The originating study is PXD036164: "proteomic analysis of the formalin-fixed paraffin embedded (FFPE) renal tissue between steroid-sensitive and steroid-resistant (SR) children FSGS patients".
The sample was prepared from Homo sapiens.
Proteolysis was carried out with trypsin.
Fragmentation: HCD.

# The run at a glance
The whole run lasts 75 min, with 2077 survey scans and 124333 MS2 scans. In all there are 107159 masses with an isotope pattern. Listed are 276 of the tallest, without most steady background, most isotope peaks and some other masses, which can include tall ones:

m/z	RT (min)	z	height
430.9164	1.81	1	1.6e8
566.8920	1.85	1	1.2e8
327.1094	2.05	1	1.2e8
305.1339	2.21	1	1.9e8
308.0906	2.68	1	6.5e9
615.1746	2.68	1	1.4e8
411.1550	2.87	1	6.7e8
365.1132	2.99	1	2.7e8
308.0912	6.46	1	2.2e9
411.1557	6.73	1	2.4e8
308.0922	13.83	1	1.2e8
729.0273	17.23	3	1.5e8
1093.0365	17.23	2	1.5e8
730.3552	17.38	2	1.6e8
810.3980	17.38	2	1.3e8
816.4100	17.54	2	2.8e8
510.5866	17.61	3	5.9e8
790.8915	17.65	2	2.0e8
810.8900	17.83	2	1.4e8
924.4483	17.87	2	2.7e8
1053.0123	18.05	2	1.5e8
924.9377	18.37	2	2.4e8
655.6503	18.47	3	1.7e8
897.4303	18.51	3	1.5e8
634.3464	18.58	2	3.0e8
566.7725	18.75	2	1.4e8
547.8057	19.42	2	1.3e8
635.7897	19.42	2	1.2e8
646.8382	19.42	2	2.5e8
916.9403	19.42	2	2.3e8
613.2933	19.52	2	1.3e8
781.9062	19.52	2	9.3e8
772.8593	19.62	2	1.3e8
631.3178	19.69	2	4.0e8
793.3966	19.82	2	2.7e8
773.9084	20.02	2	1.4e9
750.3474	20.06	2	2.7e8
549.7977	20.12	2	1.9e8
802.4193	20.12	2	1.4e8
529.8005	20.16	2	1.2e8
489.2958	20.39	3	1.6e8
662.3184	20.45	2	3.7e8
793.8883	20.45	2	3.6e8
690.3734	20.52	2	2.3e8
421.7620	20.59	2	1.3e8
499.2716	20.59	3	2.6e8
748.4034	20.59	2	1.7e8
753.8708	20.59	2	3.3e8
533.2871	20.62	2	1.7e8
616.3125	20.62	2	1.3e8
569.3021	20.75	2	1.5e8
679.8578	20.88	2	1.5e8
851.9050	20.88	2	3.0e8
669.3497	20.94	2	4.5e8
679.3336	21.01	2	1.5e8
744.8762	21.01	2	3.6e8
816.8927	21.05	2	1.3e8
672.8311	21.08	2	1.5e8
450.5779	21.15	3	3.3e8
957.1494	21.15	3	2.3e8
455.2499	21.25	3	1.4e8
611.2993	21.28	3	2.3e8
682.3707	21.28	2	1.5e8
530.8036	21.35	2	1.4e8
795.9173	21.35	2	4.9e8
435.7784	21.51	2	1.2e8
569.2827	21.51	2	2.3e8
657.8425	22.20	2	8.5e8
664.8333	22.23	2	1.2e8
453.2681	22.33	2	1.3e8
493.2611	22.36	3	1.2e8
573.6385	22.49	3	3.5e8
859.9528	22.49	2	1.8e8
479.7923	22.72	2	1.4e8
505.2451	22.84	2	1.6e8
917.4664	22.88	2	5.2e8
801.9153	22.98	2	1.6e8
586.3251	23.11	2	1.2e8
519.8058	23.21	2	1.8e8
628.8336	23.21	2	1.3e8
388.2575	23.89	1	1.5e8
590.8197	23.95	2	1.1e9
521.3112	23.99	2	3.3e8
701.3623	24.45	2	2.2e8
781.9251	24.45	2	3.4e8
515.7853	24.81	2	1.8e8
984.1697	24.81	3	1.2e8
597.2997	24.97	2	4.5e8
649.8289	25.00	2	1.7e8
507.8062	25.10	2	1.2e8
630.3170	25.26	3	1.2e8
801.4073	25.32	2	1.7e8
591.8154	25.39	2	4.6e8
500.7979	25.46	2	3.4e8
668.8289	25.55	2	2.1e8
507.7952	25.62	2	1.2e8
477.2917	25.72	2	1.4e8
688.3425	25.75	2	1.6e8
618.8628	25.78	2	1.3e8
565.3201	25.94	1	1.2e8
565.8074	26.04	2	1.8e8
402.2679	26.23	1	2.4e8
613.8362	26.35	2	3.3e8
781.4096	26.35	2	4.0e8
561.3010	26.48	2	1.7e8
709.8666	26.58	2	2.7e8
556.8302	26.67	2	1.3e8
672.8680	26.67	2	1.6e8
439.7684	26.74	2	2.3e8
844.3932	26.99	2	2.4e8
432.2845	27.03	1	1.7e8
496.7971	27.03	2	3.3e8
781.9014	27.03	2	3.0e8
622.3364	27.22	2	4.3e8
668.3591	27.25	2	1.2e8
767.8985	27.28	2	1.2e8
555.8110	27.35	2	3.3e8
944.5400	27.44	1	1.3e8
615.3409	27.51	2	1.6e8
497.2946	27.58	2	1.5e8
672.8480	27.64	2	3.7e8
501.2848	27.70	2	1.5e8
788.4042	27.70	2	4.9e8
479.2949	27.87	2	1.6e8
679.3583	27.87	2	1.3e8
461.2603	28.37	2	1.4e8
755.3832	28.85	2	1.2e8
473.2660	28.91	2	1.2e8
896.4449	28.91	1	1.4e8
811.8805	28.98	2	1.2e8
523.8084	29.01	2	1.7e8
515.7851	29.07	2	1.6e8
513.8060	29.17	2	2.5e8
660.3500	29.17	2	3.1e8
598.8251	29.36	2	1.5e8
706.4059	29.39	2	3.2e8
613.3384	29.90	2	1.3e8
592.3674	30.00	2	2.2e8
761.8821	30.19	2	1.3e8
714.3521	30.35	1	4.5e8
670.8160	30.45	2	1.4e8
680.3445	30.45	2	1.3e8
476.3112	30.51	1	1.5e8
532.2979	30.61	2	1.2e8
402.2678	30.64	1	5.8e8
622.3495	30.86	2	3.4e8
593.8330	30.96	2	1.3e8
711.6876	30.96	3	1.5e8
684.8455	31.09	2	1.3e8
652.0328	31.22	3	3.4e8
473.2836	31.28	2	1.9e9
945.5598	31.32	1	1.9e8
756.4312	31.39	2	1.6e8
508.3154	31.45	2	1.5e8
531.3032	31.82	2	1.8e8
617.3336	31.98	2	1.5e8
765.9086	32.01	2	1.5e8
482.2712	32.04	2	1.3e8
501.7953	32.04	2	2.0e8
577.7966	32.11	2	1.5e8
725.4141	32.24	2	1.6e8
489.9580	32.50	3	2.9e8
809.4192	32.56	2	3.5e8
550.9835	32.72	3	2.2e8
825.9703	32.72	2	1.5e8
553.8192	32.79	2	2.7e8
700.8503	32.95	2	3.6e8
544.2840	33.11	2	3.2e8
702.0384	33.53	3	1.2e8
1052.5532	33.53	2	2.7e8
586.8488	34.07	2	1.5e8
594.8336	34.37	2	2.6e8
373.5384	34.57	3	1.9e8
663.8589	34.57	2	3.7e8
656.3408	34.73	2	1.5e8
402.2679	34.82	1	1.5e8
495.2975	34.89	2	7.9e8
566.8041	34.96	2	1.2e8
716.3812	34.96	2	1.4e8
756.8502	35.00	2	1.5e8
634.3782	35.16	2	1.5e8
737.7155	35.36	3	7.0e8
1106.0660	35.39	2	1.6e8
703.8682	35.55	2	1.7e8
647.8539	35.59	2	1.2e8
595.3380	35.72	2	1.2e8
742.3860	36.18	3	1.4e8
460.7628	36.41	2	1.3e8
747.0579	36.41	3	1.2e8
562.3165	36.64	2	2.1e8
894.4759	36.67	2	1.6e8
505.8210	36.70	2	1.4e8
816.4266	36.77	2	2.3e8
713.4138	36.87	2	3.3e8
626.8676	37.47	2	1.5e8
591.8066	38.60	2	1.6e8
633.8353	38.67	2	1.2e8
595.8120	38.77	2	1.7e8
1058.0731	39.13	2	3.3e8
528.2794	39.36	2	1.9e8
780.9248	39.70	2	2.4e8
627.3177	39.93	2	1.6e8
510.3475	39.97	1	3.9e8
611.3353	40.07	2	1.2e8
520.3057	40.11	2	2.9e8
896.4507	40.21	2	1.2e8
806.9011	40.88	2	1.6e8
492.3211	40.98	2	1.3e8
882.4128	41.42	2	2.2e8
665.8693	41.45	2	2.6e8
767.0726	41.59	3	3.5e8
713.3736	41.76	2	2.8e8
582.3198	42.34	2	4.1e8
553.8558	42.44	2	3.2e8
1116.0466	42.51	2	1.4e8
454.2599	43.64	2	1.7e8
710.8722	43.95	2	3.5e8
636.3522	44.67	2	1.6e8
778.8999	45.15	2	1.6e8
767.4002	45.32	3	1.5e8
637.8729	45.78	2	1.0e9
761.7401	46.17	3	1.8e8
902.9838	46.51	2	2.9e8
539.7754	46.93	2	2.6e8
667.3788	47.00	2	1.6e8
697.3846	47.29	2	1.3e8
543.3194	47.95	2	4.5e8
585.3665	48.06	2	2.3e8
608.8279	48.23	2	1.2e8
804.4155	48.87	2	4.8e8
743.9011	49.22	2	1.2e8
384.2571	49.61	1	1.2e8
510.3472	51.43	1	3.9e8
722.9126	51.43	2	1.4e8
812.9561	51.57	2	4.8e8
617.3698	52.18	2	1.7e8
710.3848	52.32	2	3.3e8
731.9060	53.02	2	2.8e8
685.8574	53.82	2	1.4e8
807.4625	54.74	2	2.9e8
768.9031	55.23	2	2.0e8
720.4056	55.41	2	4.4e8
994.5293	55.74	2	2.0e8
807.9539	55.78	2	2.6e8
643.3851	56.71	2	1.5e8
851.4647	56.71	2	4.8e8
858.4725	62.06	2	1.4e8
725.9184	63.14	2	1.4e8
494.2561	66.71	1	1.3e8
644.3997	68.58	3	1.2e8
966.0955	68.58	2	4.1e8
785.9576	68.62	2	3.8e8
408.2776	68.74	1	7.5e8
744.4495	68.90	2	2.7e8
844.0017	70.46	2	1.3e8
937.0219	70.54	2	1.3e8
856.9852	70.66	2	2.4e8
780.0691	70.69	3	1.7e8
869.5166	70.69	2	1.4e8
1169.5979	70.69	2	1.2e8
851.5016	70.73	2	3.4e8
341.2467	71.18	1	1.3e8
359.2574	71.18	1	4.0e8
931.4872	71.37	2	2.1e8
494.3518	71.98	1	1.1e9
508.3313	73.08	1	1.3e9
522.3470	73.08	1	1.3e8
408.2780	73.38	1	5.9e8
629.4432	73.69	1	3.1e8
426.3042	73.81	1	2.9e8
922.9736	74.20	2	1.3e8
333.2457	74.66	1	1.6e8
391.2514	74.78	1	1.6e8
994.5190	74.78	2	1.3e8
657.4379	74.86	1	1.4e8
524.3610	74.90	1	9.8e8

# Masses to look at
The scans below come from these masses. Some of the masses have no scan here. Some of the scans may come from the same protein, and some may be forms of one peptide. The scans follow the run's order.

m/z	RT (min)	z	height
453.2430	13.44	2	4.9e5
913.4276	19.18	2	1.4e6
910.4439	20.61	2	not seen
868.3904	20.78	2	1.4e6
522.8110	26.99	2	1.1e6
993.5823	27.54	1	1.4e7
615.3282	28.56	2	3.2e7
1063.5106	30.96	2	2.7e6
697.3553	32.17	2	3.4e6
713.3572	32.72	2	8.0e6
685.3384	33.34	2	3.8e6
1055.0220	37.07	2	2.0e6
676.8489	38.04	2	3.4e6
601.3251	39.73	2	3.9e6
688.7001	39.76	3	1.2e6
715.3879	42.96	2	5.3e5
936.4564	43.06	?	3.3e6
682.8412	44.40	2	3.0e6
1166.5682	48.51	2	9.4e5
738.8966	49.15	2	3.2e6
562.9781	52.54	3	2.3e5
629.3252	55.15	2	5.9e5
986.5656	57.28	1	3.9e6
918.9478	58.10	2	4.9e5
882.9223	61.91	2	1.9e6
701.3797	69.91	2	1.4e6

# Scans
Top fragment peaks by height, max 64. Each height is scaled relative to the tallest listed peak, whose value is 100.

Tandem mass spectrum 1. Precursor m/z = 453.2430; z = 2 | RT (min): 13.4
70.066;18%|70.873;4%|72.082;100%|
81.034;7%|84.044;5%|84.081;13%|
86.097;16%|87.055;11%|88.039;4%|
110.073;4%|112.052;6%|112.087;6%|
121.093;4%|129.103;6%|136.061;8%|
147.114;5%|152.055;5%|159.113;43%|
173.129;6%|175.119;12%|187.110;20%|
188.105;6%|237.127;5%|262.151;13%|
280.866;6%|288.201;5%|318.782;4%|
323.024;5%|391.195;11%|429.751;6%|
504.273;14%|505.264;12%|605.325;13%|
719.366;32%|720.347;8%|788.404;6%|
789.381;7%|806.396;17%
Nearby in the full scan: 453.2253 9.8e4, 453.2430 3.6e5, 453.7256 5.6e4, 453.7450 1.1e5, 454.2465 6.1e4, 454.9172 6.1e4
Interpretation: VSNTLESR 99%
Source protein: V-type proton ATPase subunit E 1 (ATP6V1E1, P36543) (or a close relative)
Identified fragments: 72.082 imm. V | 84.044 imm. E-H2O | 86.097 imm. L/I | 87.055 imm. N | 112.087 imm. R-NH3 | 159.113 a2 | 175.119 y1 | 187.110 b2 | 262.151 y2 | 391.195 y3 | 504.273 y4 | 605.325 y5 | 719.366 y6 | 788.404 y7-H2O | 789.381 y7-NH3 | 806.396 y7

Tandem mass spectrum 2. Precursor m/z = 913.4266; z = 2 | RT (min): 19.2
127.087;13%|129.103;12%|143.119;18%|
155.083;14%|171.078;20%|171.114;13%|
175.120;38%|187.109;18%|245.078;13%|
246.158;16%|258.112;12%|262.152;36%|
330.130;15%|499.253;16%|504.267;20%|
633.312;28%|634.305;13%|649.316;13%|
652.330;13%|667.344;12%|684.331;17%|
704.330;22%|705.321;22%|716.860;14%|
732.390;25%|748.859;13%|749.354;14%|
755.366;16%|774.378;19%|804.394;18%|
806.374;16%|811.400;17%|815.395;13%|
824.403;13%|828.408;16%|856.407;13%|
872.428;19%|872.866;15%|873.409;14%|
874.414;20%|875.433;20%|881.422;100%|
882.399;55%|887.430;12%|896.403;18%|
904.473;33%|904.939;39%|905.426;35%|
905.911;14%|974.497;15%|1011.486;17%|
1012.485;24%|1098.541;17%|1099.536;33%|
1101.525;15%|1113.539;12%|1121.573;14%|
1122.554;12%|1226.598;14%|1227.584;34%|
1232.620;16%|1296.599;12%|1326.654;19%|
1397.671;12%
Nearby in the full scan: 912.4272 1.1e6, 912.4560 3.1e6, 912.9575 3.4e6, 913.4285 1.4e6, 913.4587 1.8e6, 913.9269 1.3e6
Interpretation: not identified

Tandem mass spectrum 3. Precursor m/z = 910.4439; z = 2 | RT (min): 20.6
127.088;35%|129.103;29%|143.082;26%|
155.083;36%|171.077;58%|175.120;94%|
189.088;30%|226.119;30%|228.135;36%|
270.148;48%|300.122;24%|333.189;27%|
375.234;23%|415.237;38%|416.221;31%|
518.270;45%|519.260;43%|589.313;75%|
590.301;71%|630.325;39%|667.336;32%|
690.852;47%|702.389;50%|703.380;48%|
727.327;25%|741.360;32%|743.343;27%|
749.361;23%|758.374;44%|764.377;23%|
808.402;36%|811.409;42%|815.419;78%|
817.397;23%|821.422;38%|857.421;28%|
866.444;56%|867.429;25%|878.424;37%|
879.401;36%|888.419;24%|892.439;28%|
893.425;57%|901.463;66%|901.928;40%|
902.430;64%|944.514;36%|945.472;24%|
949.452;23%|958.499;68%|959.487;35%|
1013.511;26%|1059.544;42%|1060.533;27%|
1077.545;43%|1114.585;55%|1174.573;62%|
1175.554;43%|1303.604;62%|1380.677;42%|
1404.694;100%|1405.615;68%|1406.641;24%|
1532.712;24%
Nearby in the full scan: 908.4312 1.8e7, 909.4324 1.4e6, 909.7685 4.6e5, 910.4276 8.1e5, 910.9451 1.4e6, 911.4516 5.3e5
Interpretation: TSVQTEDDQ(deam)LIAGQSAR 85% or TSVQTEDDQLIAGQ(deam)SAR 10%
Source protein: Catenin alpha-1 (CTNNA1, P35221) (or a close relative)
Identified fragments (first sequence): 171.077 b2-H2O | 175.120 y1 | 189.088 b2 | 270.148 b3-H2O | 333.189 y3 | 416.221 b4 | 518.270 y5 | 589.313 y6 | 702.389 y7 | 901.928 p-NH3++ | 902.430 p-NH3++ isotope | 944.514 y9 | 1059.544 y10 | 1174.573 y11 | 1303.604 y12 | 1532.712 y14

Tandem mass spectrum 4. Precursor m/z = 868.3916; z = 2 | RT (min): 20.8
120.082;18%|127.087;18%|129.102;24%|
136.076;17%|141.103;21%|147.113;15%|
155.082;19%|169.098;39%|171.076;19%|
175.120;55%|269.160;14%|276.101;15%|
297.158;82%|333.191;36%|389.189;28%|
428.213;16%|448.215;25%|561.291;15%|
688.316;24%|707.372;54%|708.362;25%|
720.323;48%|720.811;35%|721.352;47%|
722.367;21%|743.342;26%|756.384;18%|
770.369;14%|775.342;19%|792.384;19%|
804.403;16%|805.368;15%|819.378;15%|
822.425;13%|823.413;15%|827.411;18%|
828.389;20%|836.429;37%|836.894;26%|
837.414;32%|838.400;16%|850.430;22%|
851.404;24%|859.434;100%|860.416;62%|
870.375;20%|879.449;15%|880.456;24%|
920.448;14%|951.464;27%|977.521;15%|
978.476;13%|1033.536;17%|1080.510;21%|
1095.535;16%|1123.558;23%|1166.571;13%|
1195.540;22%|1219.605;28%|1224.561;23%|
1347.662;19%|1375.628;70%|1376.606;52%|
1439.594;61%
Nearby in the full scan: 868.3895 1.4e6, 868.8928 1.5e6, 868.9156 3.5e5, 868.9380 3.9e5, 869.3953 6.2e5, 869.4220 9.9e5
Interpretation: PAQPM(ox)DENEFIDASR 90% or PAQP(ox)MDENEFIDASR 5%
Source protein: Catenin alpha-1 (CTNNA1, P35221)
Identified fragments (first sequence): 120.082 imm. F | 141.103 a2 | 169.098 b2 | 175.120 y1 | 269.160 a3 | 297.158 b3 | 333.191 y3 | 448.215 y4 | 561.291 y5 | 688.316 y12-CH4SO++ | 708.362 y6 | 720.323 y12++ | 775.342 y13-H2O++ | 837.414 y7 | 951.464 y8 | 1080.510 y9 | 1195.540 y10 | 1224.561 b11-CH4SO | 1375.628 y12-CH4SO | 1439.594 y12

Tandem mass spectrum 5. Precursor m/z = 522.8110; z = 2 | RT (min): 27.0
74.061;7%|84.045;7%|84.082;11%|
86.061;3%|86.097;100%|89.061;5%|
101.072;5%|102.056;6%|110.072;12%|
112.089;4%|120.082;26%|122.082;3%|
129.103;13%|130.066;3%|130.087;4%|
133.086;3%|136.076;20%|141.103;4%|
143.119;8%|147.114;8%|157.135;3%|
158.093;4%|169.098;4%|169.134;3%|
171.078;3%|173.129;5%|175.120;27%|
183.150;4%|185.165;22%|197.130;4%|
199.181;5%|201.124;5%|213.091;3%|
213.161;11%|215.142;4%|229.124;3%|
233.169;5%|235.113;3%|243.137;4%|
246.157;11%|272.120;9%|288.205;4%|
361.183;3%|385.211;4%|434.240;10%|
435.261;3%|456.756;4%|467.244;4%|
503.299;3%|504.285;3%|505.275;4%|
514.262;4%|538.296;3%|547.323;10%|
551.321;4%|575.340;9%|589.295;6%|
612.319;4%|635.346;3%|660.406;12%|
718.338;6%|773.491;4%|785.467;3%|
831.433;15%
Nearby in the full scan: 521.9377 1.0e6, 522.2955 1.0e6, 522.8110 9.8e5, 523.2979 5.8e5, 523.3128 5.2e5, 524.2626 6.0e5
Interpretation: GDVILIGTTR 99%
Source protein: Echinoderm microtubule-associated protein-like 1 (EML1, O00423)
Identified fragments: 74.061 imm. T | 86.097 imm. L/I | 112.089 imm. R-NH3 | 158.093 y1-NH3 | 175.120 y1 | 385.211 b4 | 434.240 y4 | 547.323 y5 | 660.406 y6 | 773.491 y7

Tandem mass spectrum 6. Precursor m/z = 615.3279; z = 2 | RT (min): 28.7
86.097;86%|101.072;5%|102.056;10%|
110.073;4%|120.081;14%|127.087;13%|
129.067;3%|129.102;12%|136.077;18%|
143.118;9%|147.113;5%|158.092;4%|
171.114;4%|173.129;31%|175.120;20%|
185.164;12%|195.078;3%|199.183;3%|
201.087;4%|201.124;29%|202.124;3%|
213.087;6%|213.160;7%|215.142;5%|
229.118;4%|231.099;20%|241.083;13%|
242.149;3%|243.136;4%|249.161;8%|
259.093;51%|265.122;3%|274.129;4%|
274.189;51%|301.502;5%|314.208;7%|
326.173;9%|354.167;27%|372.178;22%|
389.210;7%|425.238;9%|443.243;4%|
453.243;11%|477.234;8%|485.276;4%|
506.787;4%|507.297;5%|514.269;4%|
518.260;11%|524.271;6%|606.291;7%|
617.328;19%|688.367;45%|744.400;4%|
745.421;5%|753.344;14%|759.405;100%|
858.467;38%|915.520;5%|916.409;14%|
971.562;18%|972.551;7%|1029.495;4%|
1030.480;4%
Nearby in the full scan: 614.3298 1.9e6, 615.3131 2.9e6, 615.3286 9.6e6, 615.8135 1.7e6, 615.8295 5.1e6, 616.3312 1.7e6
Interpretation: EELVAAVEDVR 99%
Source protein: Catenin alpha-1 (CTNNA1, P35221) (or a close relative)
Identified fragments: 86.097 imm. L/I | 102.056 a1 | 143.118 VA-CO internal | 158.092 y1-NH3 | 171.114 VA internal | 175.120 y1 | 185.164 LV-CO internal | 201.124 VE-CO internal | 213.160 LV internal | 215.142 EL-CO internal | 229.118 VE internal | 231.099 a2 | 241.083 b2-H2O | 242.149 VAA internal | 243.136 EL internal | 259.093 b2 | 274.189 y2 | 354.167 b3-H2O | 372.178 b3 | 518.260 y4 | 524.271 b5-H2O | 617.328 y5 | 688.367 y6 | 759.405 y7 | 858.467 y8 | 971.562 y9

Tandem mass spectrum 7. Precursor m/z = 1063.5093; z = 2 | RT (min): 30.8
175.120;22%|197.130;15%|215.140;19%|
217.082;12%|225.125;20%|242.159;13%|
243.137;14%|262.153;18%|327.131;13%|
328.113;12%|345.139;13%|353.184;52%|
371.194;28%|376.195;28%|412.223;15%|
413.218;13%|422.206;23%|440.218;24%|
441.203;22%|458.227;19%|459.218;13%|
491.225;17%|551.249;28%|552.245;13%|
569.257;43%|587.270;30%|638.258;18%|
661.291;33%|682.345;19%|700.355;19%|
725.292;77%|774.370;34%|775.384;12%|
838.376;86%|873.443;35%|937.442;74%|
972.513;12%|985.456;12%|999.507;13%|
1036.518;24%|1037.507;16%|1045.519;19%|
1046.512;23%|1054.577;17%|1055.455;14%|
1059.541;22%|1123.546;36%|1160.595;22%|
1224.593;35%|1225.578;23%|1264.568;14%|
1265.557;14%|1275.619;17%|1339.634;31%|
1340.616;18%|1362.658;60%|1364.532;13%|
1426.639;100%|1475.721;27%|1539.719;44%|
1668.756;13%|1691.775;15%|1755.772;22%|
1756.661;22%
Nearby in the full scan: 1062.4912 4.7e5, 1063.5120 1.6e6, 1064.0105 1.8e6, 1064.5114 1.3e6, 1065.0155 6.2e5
Interpretation: ELQSQ(deam)ISDTSVVLSM(ox)DNSR 99%
Source protein: Keratin, type II cytoskeletal 8 (KRT8, P05787) (or a close relative)
Identified fragments: 175.120 y1 | 215.140 a2 | 217.082 SQ(deam) internal | 225.125 b2-H2O | 243.137 b2 | 262.153 y2 | 327.131 QSQ(deam)-H2O internal | 345.139 QSQ(deam) internal | 353.184 b3-H2O | 371.194 b3 | 376.195 y3 | 440.218 b4-H2O | 441.203 b4-NH3 | 458.227 b4 | 491.225 y4 | 569.257 b5-H2O | 587.270 b5 | 638.258 y5 | 661.291 y6-CH4SO | 682.345 b6-H2O | 700.355 b6 | 725.292 y6 | 838.376 y7 | 873.443 y8-CH4SO | 937.442 y8 | 972.513 y9-CH4SO | 985.456 b9-H2O | 1036.518 y9 | 1059.541 y10-CH4SO | 1123.546 y10 | 1160.595 y11-CH4SO | 1224.593 y11 | 1275.619 y12-CH4SO | 1339.634 y12 | 1362.658 y13-CH4SO | 1426.639 y13

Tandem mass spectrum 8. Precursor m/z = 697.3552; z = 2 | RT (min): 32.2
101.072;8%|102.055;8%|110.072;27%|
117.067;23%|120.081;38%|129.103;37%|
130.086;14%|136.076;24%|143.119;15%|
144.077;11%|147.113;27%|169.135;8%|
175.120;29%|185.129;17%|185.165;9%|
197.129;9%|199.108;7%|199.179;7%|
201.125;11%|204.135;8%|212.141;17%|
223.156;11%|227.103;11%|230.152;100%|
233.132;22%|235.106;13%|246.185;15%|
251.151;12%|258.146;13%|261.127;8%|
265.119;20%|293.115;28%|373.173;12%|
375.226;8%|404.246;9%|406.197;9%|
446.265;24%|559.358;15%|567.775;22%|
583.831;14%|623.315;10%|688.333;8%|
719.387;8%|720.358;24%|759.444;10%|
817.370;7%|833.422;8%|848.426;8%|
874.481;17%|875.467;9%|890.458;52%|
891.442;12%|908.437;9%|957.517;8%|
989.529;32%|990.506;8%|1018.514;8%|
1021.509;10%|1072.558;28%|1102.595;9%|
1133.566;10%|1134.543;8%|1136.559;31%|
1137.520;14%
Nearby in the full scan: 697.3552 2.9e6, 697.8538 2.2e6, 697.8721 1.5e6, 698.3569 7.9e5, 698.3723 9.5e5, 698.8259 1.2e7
Interpretation: (cam)-SLDM(ox)DSIIAEVK 60% or something unlisted 40%
Source protein: Keratin, type II cytoskeletal 8 (KRT8, P05787) (or a close relative), if the peptide is right
Identified fragments: 102.055 imm. E | 117.067 a1 | 129.103 y1-H2O | 130.086 y1-NH3 | 147.113 y1 | 230.152 a2 | 246.185 y2 | 258.146 b2 | 373.173 b3 | 375.226 y3 | 446.265 y4 | 688.333 p-H2O++ | 874.481 y8 | 1021.509 y9 | 1072.558 y10-CH4SO | 1136.559 y10

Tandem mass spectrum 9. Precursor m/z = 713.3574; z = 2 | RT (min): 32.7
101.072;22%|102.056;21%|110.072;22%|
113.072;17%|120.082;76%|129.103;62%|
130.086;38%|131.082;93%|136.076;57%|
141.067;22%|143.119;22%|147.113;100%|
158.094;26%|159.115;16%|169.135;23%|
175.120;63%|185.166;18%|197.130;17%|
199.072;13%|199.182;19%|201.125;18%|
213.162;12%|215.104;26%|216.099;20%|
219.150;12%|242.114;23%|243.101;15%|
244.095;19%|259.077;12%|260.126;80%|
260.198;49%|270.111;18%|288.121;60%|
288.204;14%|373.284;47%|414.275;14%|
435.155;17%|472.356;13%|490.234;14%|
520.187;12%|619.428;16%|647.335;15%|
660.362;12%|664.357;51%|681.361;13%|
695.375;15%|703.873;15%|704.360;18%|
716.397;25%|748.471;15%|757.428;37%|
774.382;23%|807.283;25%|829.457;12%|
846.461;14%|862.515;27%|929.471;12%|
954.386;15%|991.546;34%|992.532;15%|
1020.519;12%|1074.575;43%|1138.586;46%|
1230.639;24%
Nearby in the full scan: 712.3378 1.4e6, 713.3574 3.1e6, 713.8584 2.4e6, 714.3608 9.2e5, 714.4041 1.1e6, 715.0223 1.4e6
Interpretation: (cam)-TEM(ox)ENEFVLIK 50% or TE(cam)M(ox)ENEFVLIK 20% or something unlisted 30%
Source protein: Keratin, type II cytoskeletal 8 (KRT8, P05787) (or a close relative), if the peptide is right
Identified fragments (first sequence): 102.056 imm. E | 120.082 imm. F | 129.103 y1-H2O | 130.086 y1-NH3 | 131.082 a1 | 147.113 y1 | 185.166 VL-CO internal | 213.162 VL internal | 216.099 EN-CO internal | 244.095 EN internal | 260.126 a2 | 260.198 y2 | 270.111 b2-H2O | 288.121 b2 | 373.284 y3 | 435.155 b3 | 472.356 y4 | 490.234 NEFV internal | 619.428 y5 | 704.360 p-H2O++ | 748.471 y6 | 807.283 b6 | 862.515 y7 | 991.546 y8 | 1138.586 y9

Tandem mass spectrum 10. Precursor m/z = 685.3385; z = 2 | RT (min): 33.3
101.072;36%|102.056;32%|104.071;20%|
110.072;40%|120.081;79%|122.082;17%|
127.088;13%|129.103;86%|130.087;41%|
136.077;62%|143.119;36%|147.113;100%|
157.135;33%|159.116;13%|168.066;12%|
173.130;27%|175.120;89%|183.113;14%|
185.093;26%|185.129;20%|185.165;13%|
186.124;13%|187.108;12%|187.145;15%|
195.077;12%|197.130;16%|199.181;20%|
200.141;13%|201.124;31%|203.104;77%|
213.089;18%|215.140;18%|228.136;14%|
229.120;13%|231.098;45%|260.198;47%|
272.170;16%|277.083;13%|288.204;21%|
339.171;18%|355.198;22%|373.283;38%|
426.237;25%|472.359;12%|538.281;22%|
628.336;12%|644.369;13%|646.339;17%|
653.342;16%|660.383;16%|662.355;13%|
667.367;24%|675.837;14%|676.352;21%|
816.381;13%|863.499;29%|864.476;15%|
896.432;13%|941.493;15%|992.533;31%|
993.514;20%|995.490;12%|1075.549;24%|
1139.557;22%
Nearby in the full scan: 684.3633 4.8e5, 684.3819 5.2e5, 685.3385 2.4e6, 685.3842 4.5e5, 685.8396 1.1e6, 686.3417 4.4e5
Interpretation: TEM(ox)EN(deam)EFVLIK 95%
Source protein: Keratin, type II cytoskeletal 8 (KRT8, P05787) (or a close relative)
Identified fragments: 102.056 imm. E | 120.081 imm. F | 129.103 y1-H2O | 130.087 y1-NH3 | 147.113 y1 | 203.104 a2 | 213.089 b2-H2O | 231.098 b2 | 260.198 y2 | 373.283 y3 | 863.499 y7 | 992.533 y8

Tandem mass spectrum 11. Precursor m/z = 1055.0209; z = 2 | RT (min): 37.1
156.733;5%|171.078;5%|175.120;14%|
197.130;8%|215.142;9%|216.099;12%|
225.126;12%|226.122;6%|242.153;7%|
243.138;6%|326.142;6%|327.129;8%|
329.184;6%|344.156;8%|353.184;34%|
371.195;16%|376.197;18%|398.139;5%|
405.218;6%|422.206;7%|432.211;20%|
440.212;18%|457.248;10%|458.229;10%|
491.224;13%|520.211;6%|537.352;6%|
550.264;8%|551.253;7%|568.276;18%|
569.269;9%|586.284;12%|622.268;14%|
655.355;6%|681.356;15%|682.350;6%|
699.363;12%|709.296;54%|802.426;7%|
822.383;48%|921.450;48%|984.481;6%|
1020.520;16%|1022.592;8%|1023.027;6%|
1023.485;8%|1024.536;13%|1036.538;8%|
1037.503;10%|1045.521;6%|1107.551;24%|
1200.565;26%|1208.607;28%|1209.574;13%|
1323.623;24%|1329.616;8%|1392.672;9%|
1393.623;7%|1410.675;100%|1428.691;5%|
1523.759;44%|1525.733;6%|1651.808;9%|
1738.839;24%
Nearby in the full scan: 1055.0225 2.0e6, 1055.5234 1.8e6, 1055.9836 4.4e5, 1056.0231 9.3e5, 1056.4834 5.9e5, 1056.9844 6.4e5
Against scan 7, the neutral mass is about 16.98 Da lighter. The peaks in common include scan 7's b2, b3, b4, y1, y3 and y4.
Interpretation: ELQSQISDTSVVLSMDNSR 99%
Source protein: Keratin, type II cytoskeletal 8 (KRT8, P05787) (or a close relative)
Identified fragments: 175.120 y1 | 215.142 a2 | 216.099 QS internal | 225.126 b2-H2O | 242.153 LQ internal | 243.138 b2 | 329.184 LQS internal | 344.156 QSQ internal | 353.184 b3-H2O | 371.195 b3 | 376.197 y3 | 440.212 b4-H2O | 458.229 b4 | 491.224 y4 | 568.276 b5-H2O | 569.269 b5-NH3 | 586.284 b5 | 622.268 y5 | 681.356 b6-H2O | 682.350 b6-NH3 | 699.363 b6 | 709.296 y6 | 822.383 y7 | 921.450 y8 | 984.481 b9-H2O | 1020.520 y9 | 1107.551 y10 | 1208.607 y11 | 1323.623 y12 | 1392.672 y13-H2O | 1393.623 y13-NH3 | 1410.675 y13 | 1523.759 y14 | 1651.808 y15 | 1738.839 y16
Probably mixed in: DFQEYVEPGEDFPASPQR (2+, m/z 1055.98): 520.211 b4 | 655.355 y6 | 802.426 y7 | 1200.565 y11 | 1329.616 y12 | 1428.691 y13

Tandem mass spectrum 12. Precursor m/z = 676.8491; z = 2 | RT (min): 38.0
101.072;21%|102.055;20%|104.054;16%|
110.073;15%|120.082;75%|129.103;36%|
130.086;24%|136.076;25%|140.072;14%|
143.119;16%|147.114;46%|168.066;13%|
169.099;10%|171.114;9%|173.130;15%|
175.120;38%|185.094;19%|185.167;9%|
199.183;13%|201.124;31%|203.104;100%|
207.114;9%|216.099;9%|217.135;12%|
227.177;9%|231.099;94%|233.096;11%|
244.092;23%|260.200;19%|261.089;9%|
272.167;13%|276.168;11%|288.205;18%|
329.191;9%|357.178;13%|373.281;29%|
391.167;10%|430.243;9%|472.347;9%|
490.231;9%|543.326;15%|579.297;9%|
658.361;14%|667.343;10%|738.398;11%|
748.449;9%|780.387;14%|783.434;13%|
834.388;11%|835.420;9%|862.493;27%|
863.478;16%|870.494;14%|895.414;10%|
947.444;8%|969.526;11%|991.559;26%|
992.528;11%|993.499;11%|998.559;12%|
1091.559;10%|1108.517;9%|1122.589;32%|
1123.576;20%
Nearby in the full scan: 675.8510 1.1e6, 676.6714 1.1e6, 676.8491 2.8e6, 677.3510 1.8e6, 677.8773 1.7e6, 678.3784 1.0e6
Relative to scan 10, the neutral mass is about 16.98 Da lighter. Shared peaks include that scan's b2, y1, y2 and y3.
Interpretation: TEMENEFVLIK 99%
Source protein: Keratin, type II cytoskeletal 8 (KRT8, P05787) (or a close relative)
Identified fragments: 102.055 imm. E | 104.054 imm. M | 120.082 imm. F | 129.103 y1-H2O | 130.086 y1-NH3 | 147.114 y1 | 199.183 LI-CO internal | 203.104 a2 | 216.099 EN-CO internal | 227.177 LI internal | 231.099 b2 | 233.096 EM-CO internal | 244.092 EN internal | 260.200 y2 | 261.089 EM internal | 373.281 y3 | 472.347 y4 | 490.231 NEFV internal | 748.449 y6 | 862.493 y7 | 991.559 y8 | 1122.589 y9

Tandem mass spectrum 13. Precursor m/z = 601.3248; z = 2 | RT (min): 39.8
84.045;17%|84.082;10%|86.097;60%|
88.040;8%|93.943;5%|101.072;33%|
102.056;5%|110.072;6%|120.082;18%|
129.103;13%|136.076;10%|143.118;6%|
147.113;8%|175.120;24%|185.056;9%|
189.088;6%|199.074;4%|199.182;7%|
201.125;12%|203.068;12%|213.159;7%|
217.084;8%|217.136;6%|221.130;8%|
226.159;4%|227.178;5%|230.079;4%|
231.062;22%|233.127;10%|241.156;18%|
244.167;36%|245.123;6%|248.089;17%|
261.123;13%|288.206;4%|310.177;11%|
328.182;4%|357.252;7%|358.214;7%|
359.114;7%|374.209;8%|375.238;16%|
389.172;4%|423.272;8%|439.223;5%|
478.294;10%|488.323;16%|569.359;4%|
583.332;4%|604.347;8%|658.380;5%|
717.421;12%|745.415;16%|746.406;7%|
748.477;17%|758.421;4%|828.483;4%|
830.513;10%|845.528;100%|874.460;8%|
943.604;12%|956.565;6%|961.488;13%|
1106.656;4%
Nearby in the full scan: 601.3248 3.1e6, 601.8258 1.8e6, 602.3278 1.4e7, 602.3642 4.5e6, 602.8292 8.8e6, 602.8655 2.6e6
Interpretation: (fo)-LVSESSDVLPK 85% or something unlisted 15%
Source protein: Keratin, type II cytoskeletal 8 (KRT8, P05787) (or a close relative)
Identified fragments: 84.045 imm. E-H2O | 84.082 imm. K-NH3 | 86.097 imm. L/I | 88.040 imm. D | 102.056 imm. E | 129.103 y1-H2O | 147.113 y1 | 213.159 a2 | 226.159 y2-H2O | 241.156 b2 | 244.167 y2 | 310.177 b3-H2O | 357.252 y3 | 389.172 SSDV internal | 439.223 b4-H2O | 658.380 y6 | 745.415 y7 | 874.460 y8 | 961.488 y9

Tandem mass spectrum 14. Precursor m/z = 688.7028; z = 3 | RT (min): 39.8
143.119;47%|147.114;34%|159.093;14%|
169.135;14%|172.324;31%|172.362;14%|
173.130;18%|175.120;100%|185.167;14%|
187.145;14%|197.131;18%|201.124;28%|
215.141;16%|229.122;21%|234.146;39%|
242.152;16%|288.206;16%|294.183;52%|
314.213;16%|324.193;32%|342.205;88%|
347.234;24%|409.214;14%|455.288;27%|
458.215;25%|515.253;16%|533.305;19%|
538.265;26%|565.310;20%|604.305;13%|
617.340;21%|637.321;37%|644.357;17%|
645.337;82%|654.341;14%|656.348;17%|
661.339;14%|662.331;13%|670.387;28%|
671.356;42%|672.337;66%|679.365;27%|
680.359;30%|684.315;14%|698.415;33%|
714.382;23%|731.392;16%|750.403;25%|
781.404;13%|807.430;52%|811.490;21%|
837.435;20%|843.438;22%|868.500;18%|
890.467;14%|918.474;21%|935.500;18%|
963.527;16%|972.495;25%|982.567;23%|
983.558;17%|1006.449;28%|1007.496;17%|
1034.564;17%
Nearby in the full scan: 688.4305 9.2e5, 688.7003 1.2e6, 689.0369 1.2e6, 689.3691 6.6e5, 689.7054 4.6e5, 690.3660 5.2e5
Interpretation: LK(me)LEAELGNM(ox)QGLVEDFK 55% or LKLE(me)AELGNM(ox)QGLVEDFK 15% or LKLEAE(me)LGNM(ox)QGLVEDFK 15% or something unlisted 15%
Source protein: Keratin, type II cytoskeletal 8 (KRT8, P05787) (or a close relative)
Identified fragments (first sequence): 147.114 y1 | 294.183 y2 | 324.193 LVE-H2O internal | 342.205 LVE internal | 409.214 y3 | 565.310 b10++ | 637.321 y5 | 698.415 b6 | 714.382 b13++ | 750.403 y6 | 807.430 y7 | 811.490 b7 | 868.500 b8 | 918.474 y8-NH3 | 935.500 y8 | 982.567 b9

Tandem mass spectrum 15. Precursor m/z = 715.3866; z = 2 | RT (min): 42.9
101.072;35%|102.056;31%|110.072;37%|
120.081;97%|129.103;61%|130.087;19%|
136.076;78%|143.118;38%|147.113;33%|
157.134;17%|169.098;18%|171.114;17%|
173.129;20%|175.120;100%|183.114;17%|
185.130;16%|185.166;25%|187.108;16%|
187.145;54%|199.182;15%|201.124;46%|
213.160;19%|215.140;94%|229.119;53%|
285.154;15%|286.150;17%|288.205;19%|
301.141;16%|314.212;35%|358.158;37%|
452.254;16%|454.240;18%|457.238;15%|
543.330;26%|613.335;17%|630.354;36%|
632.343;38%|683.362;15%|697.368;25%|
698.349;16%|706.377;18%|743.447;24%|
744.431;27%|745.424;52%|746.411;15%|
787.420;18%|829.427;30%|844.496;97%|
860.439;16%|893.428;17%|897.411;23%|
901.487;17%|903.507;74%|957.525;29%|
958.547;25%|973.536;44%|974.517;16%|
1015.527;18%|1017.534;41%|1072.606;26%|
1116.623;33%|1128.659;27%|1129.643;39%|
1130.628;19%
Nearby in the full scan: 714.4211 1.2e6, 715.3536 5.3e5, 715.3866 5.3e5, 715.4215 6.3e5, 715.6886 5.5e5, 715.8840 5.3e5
Interpretation: LDEVEVLTENLR 99%
Source protein: Rabenosyn-5 (RBSN, Q9H1K0)
Identified fragments: 102.056 imm. E | 175.120 y1 | 201.124 a2 | 229.119 b2 | 288.205 y2 | 314.212 VLT internal | 358.158 b3 | 457.238 b4 | 632.343 y5 | 706.377 p-H2O++ | 745.424 y6 | 844.496 y7 | 973.536 y8 | 1072.606 y9

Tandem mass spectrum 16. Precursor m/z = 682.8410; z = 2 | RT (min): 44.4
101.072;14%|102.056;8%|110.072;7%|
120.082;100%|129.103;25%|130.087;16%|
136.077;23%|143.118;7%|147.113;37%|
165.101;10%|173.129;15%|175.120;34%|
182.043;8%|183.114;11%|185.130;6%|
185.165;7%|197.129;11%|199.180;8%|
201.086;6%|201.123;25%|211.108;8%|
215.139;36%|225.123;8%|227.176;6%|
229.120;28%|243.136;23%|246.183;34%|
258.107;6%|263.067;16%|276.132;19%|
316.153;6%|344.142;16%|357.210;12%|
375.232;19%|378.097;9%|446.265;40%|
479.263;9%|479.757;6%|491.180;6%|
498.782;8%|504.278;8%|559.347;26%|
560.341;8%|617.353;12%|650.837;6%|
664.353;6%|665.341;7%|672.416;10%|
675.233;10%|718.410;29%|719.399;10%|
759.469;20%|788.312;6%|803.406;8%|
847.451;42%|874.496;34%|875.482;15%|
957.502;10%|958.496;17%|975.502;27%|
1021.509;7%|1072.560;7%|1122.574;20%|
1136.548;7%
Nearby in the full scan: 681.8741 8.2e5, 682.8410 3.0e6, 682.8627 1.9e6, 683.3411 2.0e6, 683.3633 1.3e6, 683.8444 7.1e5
Interpretation: (fo)-SLDM(ox)DSIIAEVK 85% or something unlisted 15%
Source protein: Keratin, type II cytoskeletal 8 (KRT8, P05787) (or a close relative)
Identified fragments: 102.056 imm. E | 129.103 y1-H2O | 130.087 y1-NH3 | 147.113 y1 | 201.123 a2 | 211.108 b2-H2O | 229.120 b2 | 246.183 y2 | 316.153 a3 | 344.142 b3 | 357.210 y3-H2O | 378.097 DM(ox)D internal | 446.265 y4 | 491.180 b4 | 559.347 y5 | 650.837 p-CH4SO++ | 672.416 y6 | 675.233 b6-H2O | 759.469 y7 | 788.312 b7-H2O | 874.496 y8 | 1021.509 y9 | 1072.560 y10-CH4SO | 1136.548 y10

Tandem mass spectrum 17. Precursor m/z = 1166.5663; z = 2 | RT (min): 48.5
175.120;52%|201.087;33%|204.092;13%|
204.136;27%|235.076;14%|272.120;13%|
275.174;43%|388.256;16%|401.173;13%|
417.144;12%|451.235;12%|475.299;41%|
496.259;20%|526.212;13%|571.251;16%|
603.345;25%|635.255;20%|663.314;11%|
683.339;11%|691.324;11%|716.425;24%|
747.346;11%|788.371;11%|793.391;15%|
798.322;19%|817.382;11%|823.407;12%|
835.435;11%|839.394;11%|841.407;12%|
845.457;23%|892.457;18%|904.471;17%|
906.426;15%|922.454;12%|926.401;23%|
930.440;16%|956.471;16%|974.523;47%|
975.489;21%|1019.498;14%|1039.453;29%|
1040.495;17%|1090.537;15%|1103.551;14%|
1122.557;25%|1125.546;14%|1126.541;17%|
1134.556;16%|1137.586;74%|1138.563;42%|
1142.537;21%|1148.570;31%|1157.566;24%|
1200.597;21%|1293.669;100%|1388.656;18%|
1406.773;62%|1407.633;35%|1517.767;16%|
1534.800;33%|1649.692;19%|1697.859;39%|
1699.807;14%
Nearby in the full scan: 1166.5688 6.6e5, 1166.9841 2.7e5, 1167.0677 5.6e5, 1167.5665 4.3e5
Interpretation: AEAESM(ox)YQIK(fo)YEELQSLAGK 90%
Source protein: Keratin, type II cytoskeletal 8 (KRT8, P05787) (or a close relative)
Identified fragments: 201.087 b2 | 204.136 y2 | 235.076 SM(ox) internal | 272.120 b3 | 275.174 y3 | 388.256 y4 | 401.173 b4 | 603.345 y6 | 716.425 y7 | 845.457 y8 | 974.523 y9 | 1039.453 b9 | 1134.556 p-CH4SO++ | 1137.586 y10 | 1157.566 p-H2O++ | 1293.669 y11 | 1406.773 y12 | 1517.767 y13-NH3 | 1534.800 y13 | 1697.859 y14

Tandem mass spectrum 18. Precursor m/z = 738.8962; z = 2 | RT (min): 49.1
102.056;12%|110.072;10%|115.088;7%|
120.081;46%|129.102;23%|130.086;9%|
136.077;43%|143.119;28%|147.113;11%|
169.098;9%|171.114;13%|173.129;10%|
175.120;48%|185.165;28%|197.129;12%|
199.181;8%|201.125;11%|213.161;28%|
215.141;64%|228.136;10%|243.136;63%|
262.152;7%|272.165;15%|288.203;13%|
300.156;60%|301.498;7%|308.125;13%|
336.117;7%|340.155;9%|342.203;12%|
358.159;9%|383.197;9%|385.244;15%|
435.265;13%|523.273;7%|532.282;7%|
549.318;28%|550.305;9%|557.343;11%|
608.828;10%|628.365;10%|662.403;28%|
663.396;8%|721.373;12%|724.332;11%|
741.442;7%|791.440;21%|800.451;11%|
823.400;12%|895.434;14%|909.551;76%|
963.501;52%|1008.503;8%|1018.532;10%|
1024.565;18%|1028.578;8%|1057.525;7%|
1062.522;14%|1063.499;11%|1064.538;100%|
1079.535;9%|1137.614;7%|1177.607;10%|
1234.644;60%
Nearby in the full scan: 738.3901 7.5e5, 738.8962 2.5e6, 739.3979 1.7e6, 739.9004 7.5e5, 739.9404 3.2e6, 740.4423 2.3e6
Interpretation: LEGLTD(cam)EINFLR 75% or something unlisted 25%
Source protein: Keratin, type II cytoskeletal 8 (KRT8, P05787) (or a close relative), if the peptide is right
Identified fragments: 102.056 imm. E | 120.081 imm. F | 143.119 GL-CO internal | 171.114 GL internal | 175.120 y1 | 215.141 a2 | 228.136 IN internal | 243.136 b2 | 272.165 a3 | 288.203 y2 | 300.156 b3 | 435.265 y3 | 532.282 y4-NH3 | 549.318 y4 | 608.828 y10-H2O++ | 662.403 y5 | 791.440 y6 | 963.501 y7 | 1064.538 y8 | 1177.607 y9 | 1234.644 y10

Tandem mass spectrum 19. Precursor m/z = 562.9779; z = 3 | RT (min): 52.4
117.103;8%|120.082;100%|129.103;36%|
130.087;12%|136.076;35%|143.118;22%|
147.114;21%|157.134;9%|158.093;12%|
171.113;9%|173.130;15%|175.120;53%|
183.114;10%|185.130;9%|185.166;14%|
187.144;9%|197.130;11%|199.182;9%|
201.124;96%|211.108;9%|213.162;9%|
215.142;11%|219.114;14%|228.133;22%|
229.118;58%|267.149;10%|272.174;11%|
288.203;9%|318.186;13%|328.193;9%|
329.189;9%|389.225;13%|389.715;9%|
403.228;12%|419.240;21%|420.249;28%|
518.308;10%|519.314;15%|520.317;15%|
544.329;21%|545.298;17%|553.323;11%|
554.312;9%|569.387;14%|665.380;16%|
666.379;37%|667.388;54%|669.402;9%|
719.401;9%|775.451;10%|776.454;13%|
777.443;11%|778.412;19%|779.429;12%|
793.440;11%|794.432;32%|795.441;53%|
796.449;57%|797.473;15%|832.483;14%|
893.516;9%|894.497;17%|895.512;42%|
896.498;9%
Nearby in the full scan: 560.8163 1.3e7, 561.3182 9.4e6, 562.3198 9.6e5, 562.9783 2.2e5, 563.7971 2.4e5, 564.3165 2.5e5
Interpretation: unassigned

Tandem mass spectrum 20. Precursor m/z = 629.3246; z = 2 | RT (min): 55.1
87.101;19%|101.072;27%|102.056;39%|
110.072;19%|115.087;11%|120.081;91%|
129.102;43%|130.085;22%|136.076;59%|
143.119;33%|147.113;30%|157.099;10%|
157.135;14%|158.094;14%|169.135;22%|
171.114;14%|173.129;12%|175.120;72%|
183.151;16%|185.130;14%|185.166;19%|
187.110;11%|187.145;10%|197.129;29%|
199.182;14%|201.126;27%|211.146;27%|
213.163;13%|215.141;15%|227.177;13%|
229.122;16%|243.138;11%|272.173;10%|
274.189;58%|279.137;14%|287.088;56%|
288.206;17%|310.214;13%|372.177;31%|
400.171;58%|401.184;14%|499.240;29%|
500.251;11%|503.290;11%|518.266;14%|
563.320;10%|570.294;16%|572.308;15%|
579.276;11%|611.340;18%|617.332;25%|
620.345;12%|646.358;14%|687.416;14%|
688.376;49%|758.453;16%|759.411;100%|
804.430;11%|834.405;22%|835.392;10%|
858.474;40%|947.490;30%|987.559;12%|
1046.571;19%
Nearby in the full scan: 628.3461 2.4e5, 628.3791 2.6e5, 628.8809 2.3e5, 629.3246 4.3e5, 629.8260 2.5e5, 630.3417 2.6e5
Compared with scan 6, the neutral mass is about 27.99 Da heavier. Recurring here: that scan's y1, y2, y4, y5, y6, y7 and y8. Moved by the same mass: scan 6's b2 to 287.088, b3 to 400.171.
Interpretation: (fo)-EELVAAVEDVR 90%
Source protein: Catenin alpha-1 (CTNNA1, P35221) (or a close relative)
Identified fragments: 102.056 imm. E | 158.094 y1-NH3 | 175.120 y1 | 274.189 y2 | 287.088 b2 | 372.177 a3 | 400.171 b3 | 499.240 b4 | 500.251 y4-H2O | 518.266 y4 | 617.332 y5 | 688.376 y6 | 759.411 y7 | 858.474 y8

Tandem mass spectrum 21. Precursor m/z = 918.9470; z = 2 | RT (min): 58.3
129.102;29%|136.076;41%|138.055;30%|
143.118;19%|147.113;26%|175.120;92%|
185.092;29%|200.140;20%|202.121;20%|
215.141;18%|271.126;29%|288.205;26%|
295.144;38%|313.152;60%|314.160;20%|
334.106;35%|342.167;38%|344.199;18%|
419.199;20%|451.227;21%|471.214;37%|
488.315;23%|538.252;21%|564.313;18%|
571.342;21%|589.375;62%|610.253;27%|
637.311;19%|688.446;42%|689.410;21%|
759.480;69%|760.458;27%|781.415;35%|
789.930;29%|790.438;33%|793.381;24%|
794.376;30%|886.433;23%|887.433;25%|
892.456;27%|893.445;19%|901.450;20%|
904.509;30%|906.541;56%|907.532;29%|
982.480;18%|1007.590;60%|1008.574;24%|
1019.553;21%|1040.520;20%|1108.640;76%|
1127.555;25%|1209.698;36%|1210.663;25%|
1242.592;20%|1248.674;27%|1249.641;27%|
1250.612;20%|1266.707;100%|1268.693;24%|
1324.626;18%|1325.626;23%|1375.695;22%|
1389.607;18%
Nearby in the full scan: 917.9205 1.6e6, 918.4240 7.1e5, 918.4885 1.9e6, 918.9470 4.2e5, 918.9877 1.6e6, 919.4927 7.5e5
Interpretation: (fo)-LEAELGNM(ox)QGLVEDFK 40% or something unlisted 60%
Source protein: Keratin, type II cytoskeletal 8 (KRT8, P05787) (or a close relative), if the peptide is right
Identified fragments: 129.102 y1-H2O | 147.113 y1 | 271.126 b2 | 342.167 b3 | 471.214 b4 | 538.252 y4 | 637.311 y5

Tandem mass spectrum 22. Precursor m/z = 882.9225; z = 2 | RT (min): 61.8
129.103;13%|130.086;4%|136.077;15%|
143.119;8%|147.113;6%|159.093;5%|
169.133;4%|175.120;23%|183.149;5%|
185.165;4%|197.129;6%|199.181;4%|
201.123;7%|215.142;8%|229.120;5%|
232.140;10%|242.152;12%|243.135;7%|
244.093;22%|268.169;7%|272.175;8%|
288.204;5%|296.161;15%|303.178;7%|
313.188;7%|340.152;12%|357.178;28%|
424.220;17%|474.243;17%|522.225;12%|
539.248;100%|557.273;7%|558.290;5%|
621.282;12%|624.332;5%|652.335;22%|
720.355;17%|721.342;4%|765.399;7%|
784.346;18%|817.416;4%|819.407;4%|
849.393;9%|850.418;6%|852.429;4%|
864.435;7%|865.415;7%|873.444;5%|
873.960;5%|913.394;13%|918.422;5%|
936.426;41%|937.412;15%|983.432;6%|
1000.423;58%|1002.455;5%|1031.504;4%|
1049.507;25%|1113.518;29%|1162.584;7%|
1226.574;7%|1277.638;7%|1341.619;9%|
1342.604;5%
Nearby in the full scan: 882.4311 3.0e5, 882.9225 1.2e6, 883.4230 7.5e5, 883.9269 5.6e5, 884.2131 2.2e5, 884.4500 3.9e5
Interpretation: (pyro)-QALQDLLSEYM(ox)GNAGR 99%
Source protein: Catenin alpha-1 (CTNNA1, P35221)
Identified fragments: 136.077 imm. Y | 175.120 y1 | 201.123 LS internal | 229.120 DL internal | 232.140 y2 | 242.152 LQ internal | 244.093 QD internal | 268.169 a3 | 296.161 b3 | 303.178 y3 | 313.188 ALQ internal | 357.178 LQD internal | 424.220 b4 | 474.243 y5 | 522.225 b5-NH3 | 539.248 b5 | 621.282 y6 | 652.335 b6 | 784.346 y7 | 849.393 y8-CH4SO | 913.394 y8 | 936.426 y9-CH4SO | 1000.423 y9 | 1049.507 y10-CH4SO | 1113.518 y10 | 1162.584 y11-CH4SO | 1226.574 y11 | 1341.619 y12

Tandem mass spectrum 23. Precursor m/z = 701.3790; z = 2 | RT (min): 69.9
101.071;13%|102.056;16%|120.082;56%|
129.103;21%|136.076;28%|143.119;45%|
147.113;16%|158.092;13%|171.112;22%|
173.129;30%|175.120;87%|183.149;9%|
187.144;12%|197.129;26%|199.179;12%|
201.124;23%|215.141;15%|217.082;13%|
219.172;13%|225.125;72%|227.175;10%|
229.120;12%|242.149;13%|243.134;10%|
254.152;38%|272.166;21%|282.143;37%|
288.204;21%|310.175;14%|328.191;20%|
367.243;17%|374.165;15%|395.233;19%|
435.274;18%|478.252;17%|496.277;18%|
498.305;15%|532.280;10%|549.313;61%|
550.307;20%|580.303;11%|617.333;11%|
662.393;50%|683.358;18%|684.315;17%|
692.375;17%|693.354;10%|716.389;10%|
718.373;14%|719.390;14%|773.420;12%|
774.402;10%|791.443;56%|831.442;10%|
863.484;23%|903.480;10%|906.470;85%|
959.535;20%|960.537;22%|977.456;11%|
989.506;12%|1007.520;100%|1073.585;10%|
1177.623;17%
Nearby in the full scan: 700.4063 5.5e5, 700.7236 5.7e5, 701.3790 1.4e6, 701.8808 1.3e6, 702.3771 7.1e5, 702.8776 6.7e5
Interpretation: LE(-h2o)GLTDEINFLR 90%
Source protein: Keratin, type II cytoskeletal 8 (KRT8, P05787) (or a close relative)
Identified fragments: 102.056 imm. E | 120.082 imm. F | 143.119 GL-CO internal | 158.092 y1-NH3 | 171.112 GL internal | 175.120 y1 | 187.144 LT-CO internal | 197.129 a2 | 215.141 LT internal | 217.082 TD internal | 225.125 b2 | 243.134 EI internal | 254.152 a3 | 282.143 b3 | 288.204 y2 | 395.233 b4 | 435.274 y3 | 496.277 b5 | 532.280 y4-NH3 | 549.313 y4 | 580.303 y10-H2O++ | 662.393 y5 | 692.375 p-H2O++ | 773.420 y6-H2O | 791.443 y6 | 906.470 y7 | 989.506 y8-H2O | 1007.520 y8 | 1177.623 y10

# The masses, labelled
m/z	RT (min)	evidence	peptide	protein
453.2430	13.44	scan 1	VSNTLESR	ATP6V1E1 (or a close relative)
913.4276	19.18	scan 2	not assigned	-
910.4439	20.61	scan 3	TSVQTEDDQ(deam)LIAGQSAR (site uncertain)	CTNNA1 (or a close relative)
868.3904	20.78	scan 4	PAQPM(ox)DENEFIDASR (site uncertain)	CTNNA1
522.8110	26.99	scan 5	GDVILIGTTR	EML1
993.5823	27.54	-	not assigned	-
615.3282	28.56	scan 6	EELVAAVEDVR	CTNNA1 (or a close relative)
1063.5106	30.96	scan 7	ELQSQ(deam)ISDTSVVLSM(ox)DNSR	KRT8 (or a close relative)
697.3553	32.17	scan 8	(cam)-SLDM(ox)DSIIAEVK (uncertain)	KRT8 (or a close relative), if the peptide is right
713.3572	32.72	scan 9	(cam)-TEM(ox)ENEFVLIK (uncertain)	KRT8 (or a close relative), if the peptide is right
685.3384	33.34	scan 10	TEM(ox)EN(deam)EFVLIK	KRT8 (or a close relative)
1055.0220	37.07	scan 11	ELQSQISDTSVVLSMDNSR	KRT8 (or a close relative)
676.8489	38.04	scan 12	TEMENEFVLIK	KRT8 (or a close relative)
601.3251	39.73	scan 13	(fo)-LVSESSDVLPK	KRT8 (or a close relative)
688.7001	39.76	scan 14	LK(me)LEAELGNM(ox)QGLVEDFK (site uncertain)	KRT8 (or a close relative)
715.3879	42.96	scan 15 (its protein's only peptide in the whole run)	LDEVEVLTENLR	RBSN (rests on one peptide)
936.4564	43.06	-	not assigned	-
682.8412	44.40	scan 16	(fo)-SLDM(ox)DSIIAEVK	KRT8 (or a close relative)
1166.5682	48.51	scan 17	AEAESM(ox)YQIK(fo)YEELQSLAGK	KRT8 (or a close relative)
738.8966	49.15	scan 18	LEGLTD(cam)EINFLR (uncertain)	KRT8 (or a close relative), if the peptide is right
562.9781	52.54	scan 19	not assigned	-
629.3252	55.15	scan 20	(fo)-EELVAAVEDVR	CTNNA1 (or a close relative)
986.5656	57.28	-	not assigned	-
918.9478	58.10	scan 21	(fo)-LEAELGNM(ox)QGLVEDFK (only a guess)	KRT8 (or a close relative), if the peptide is right
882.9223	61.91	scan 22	(pyro)-QALQDLLSEYM(ox)GNAGR	CTNNA1
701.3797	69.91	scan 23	LE(-h2o)GLTDEINFLR	KRT8 (or a close relative)

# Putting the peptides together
- Scans 3, 4, 6, 20 and 22: 4 peptides of Catenin alpha-1 (CTNNA1, P35221). These scans cover residues 88-98, 342-357, 602-616 and 654-670 of its 906 residues. 2 of the peptides could also come from a close relative.
- Scans 7, 10, 11, 12, 13, 14, 16, 17 and 23: 7 peptides of Keratin, type II cytoskeletal 8 (KRT8, P05787). These scans cover residues 159-176, 187-197, 214-225, 234-264, 276-295 and 473-483 of its 483 residues. 1 of the peptides could also come from a close relative. Scans 8, 9, 18 and 21 may belong here too.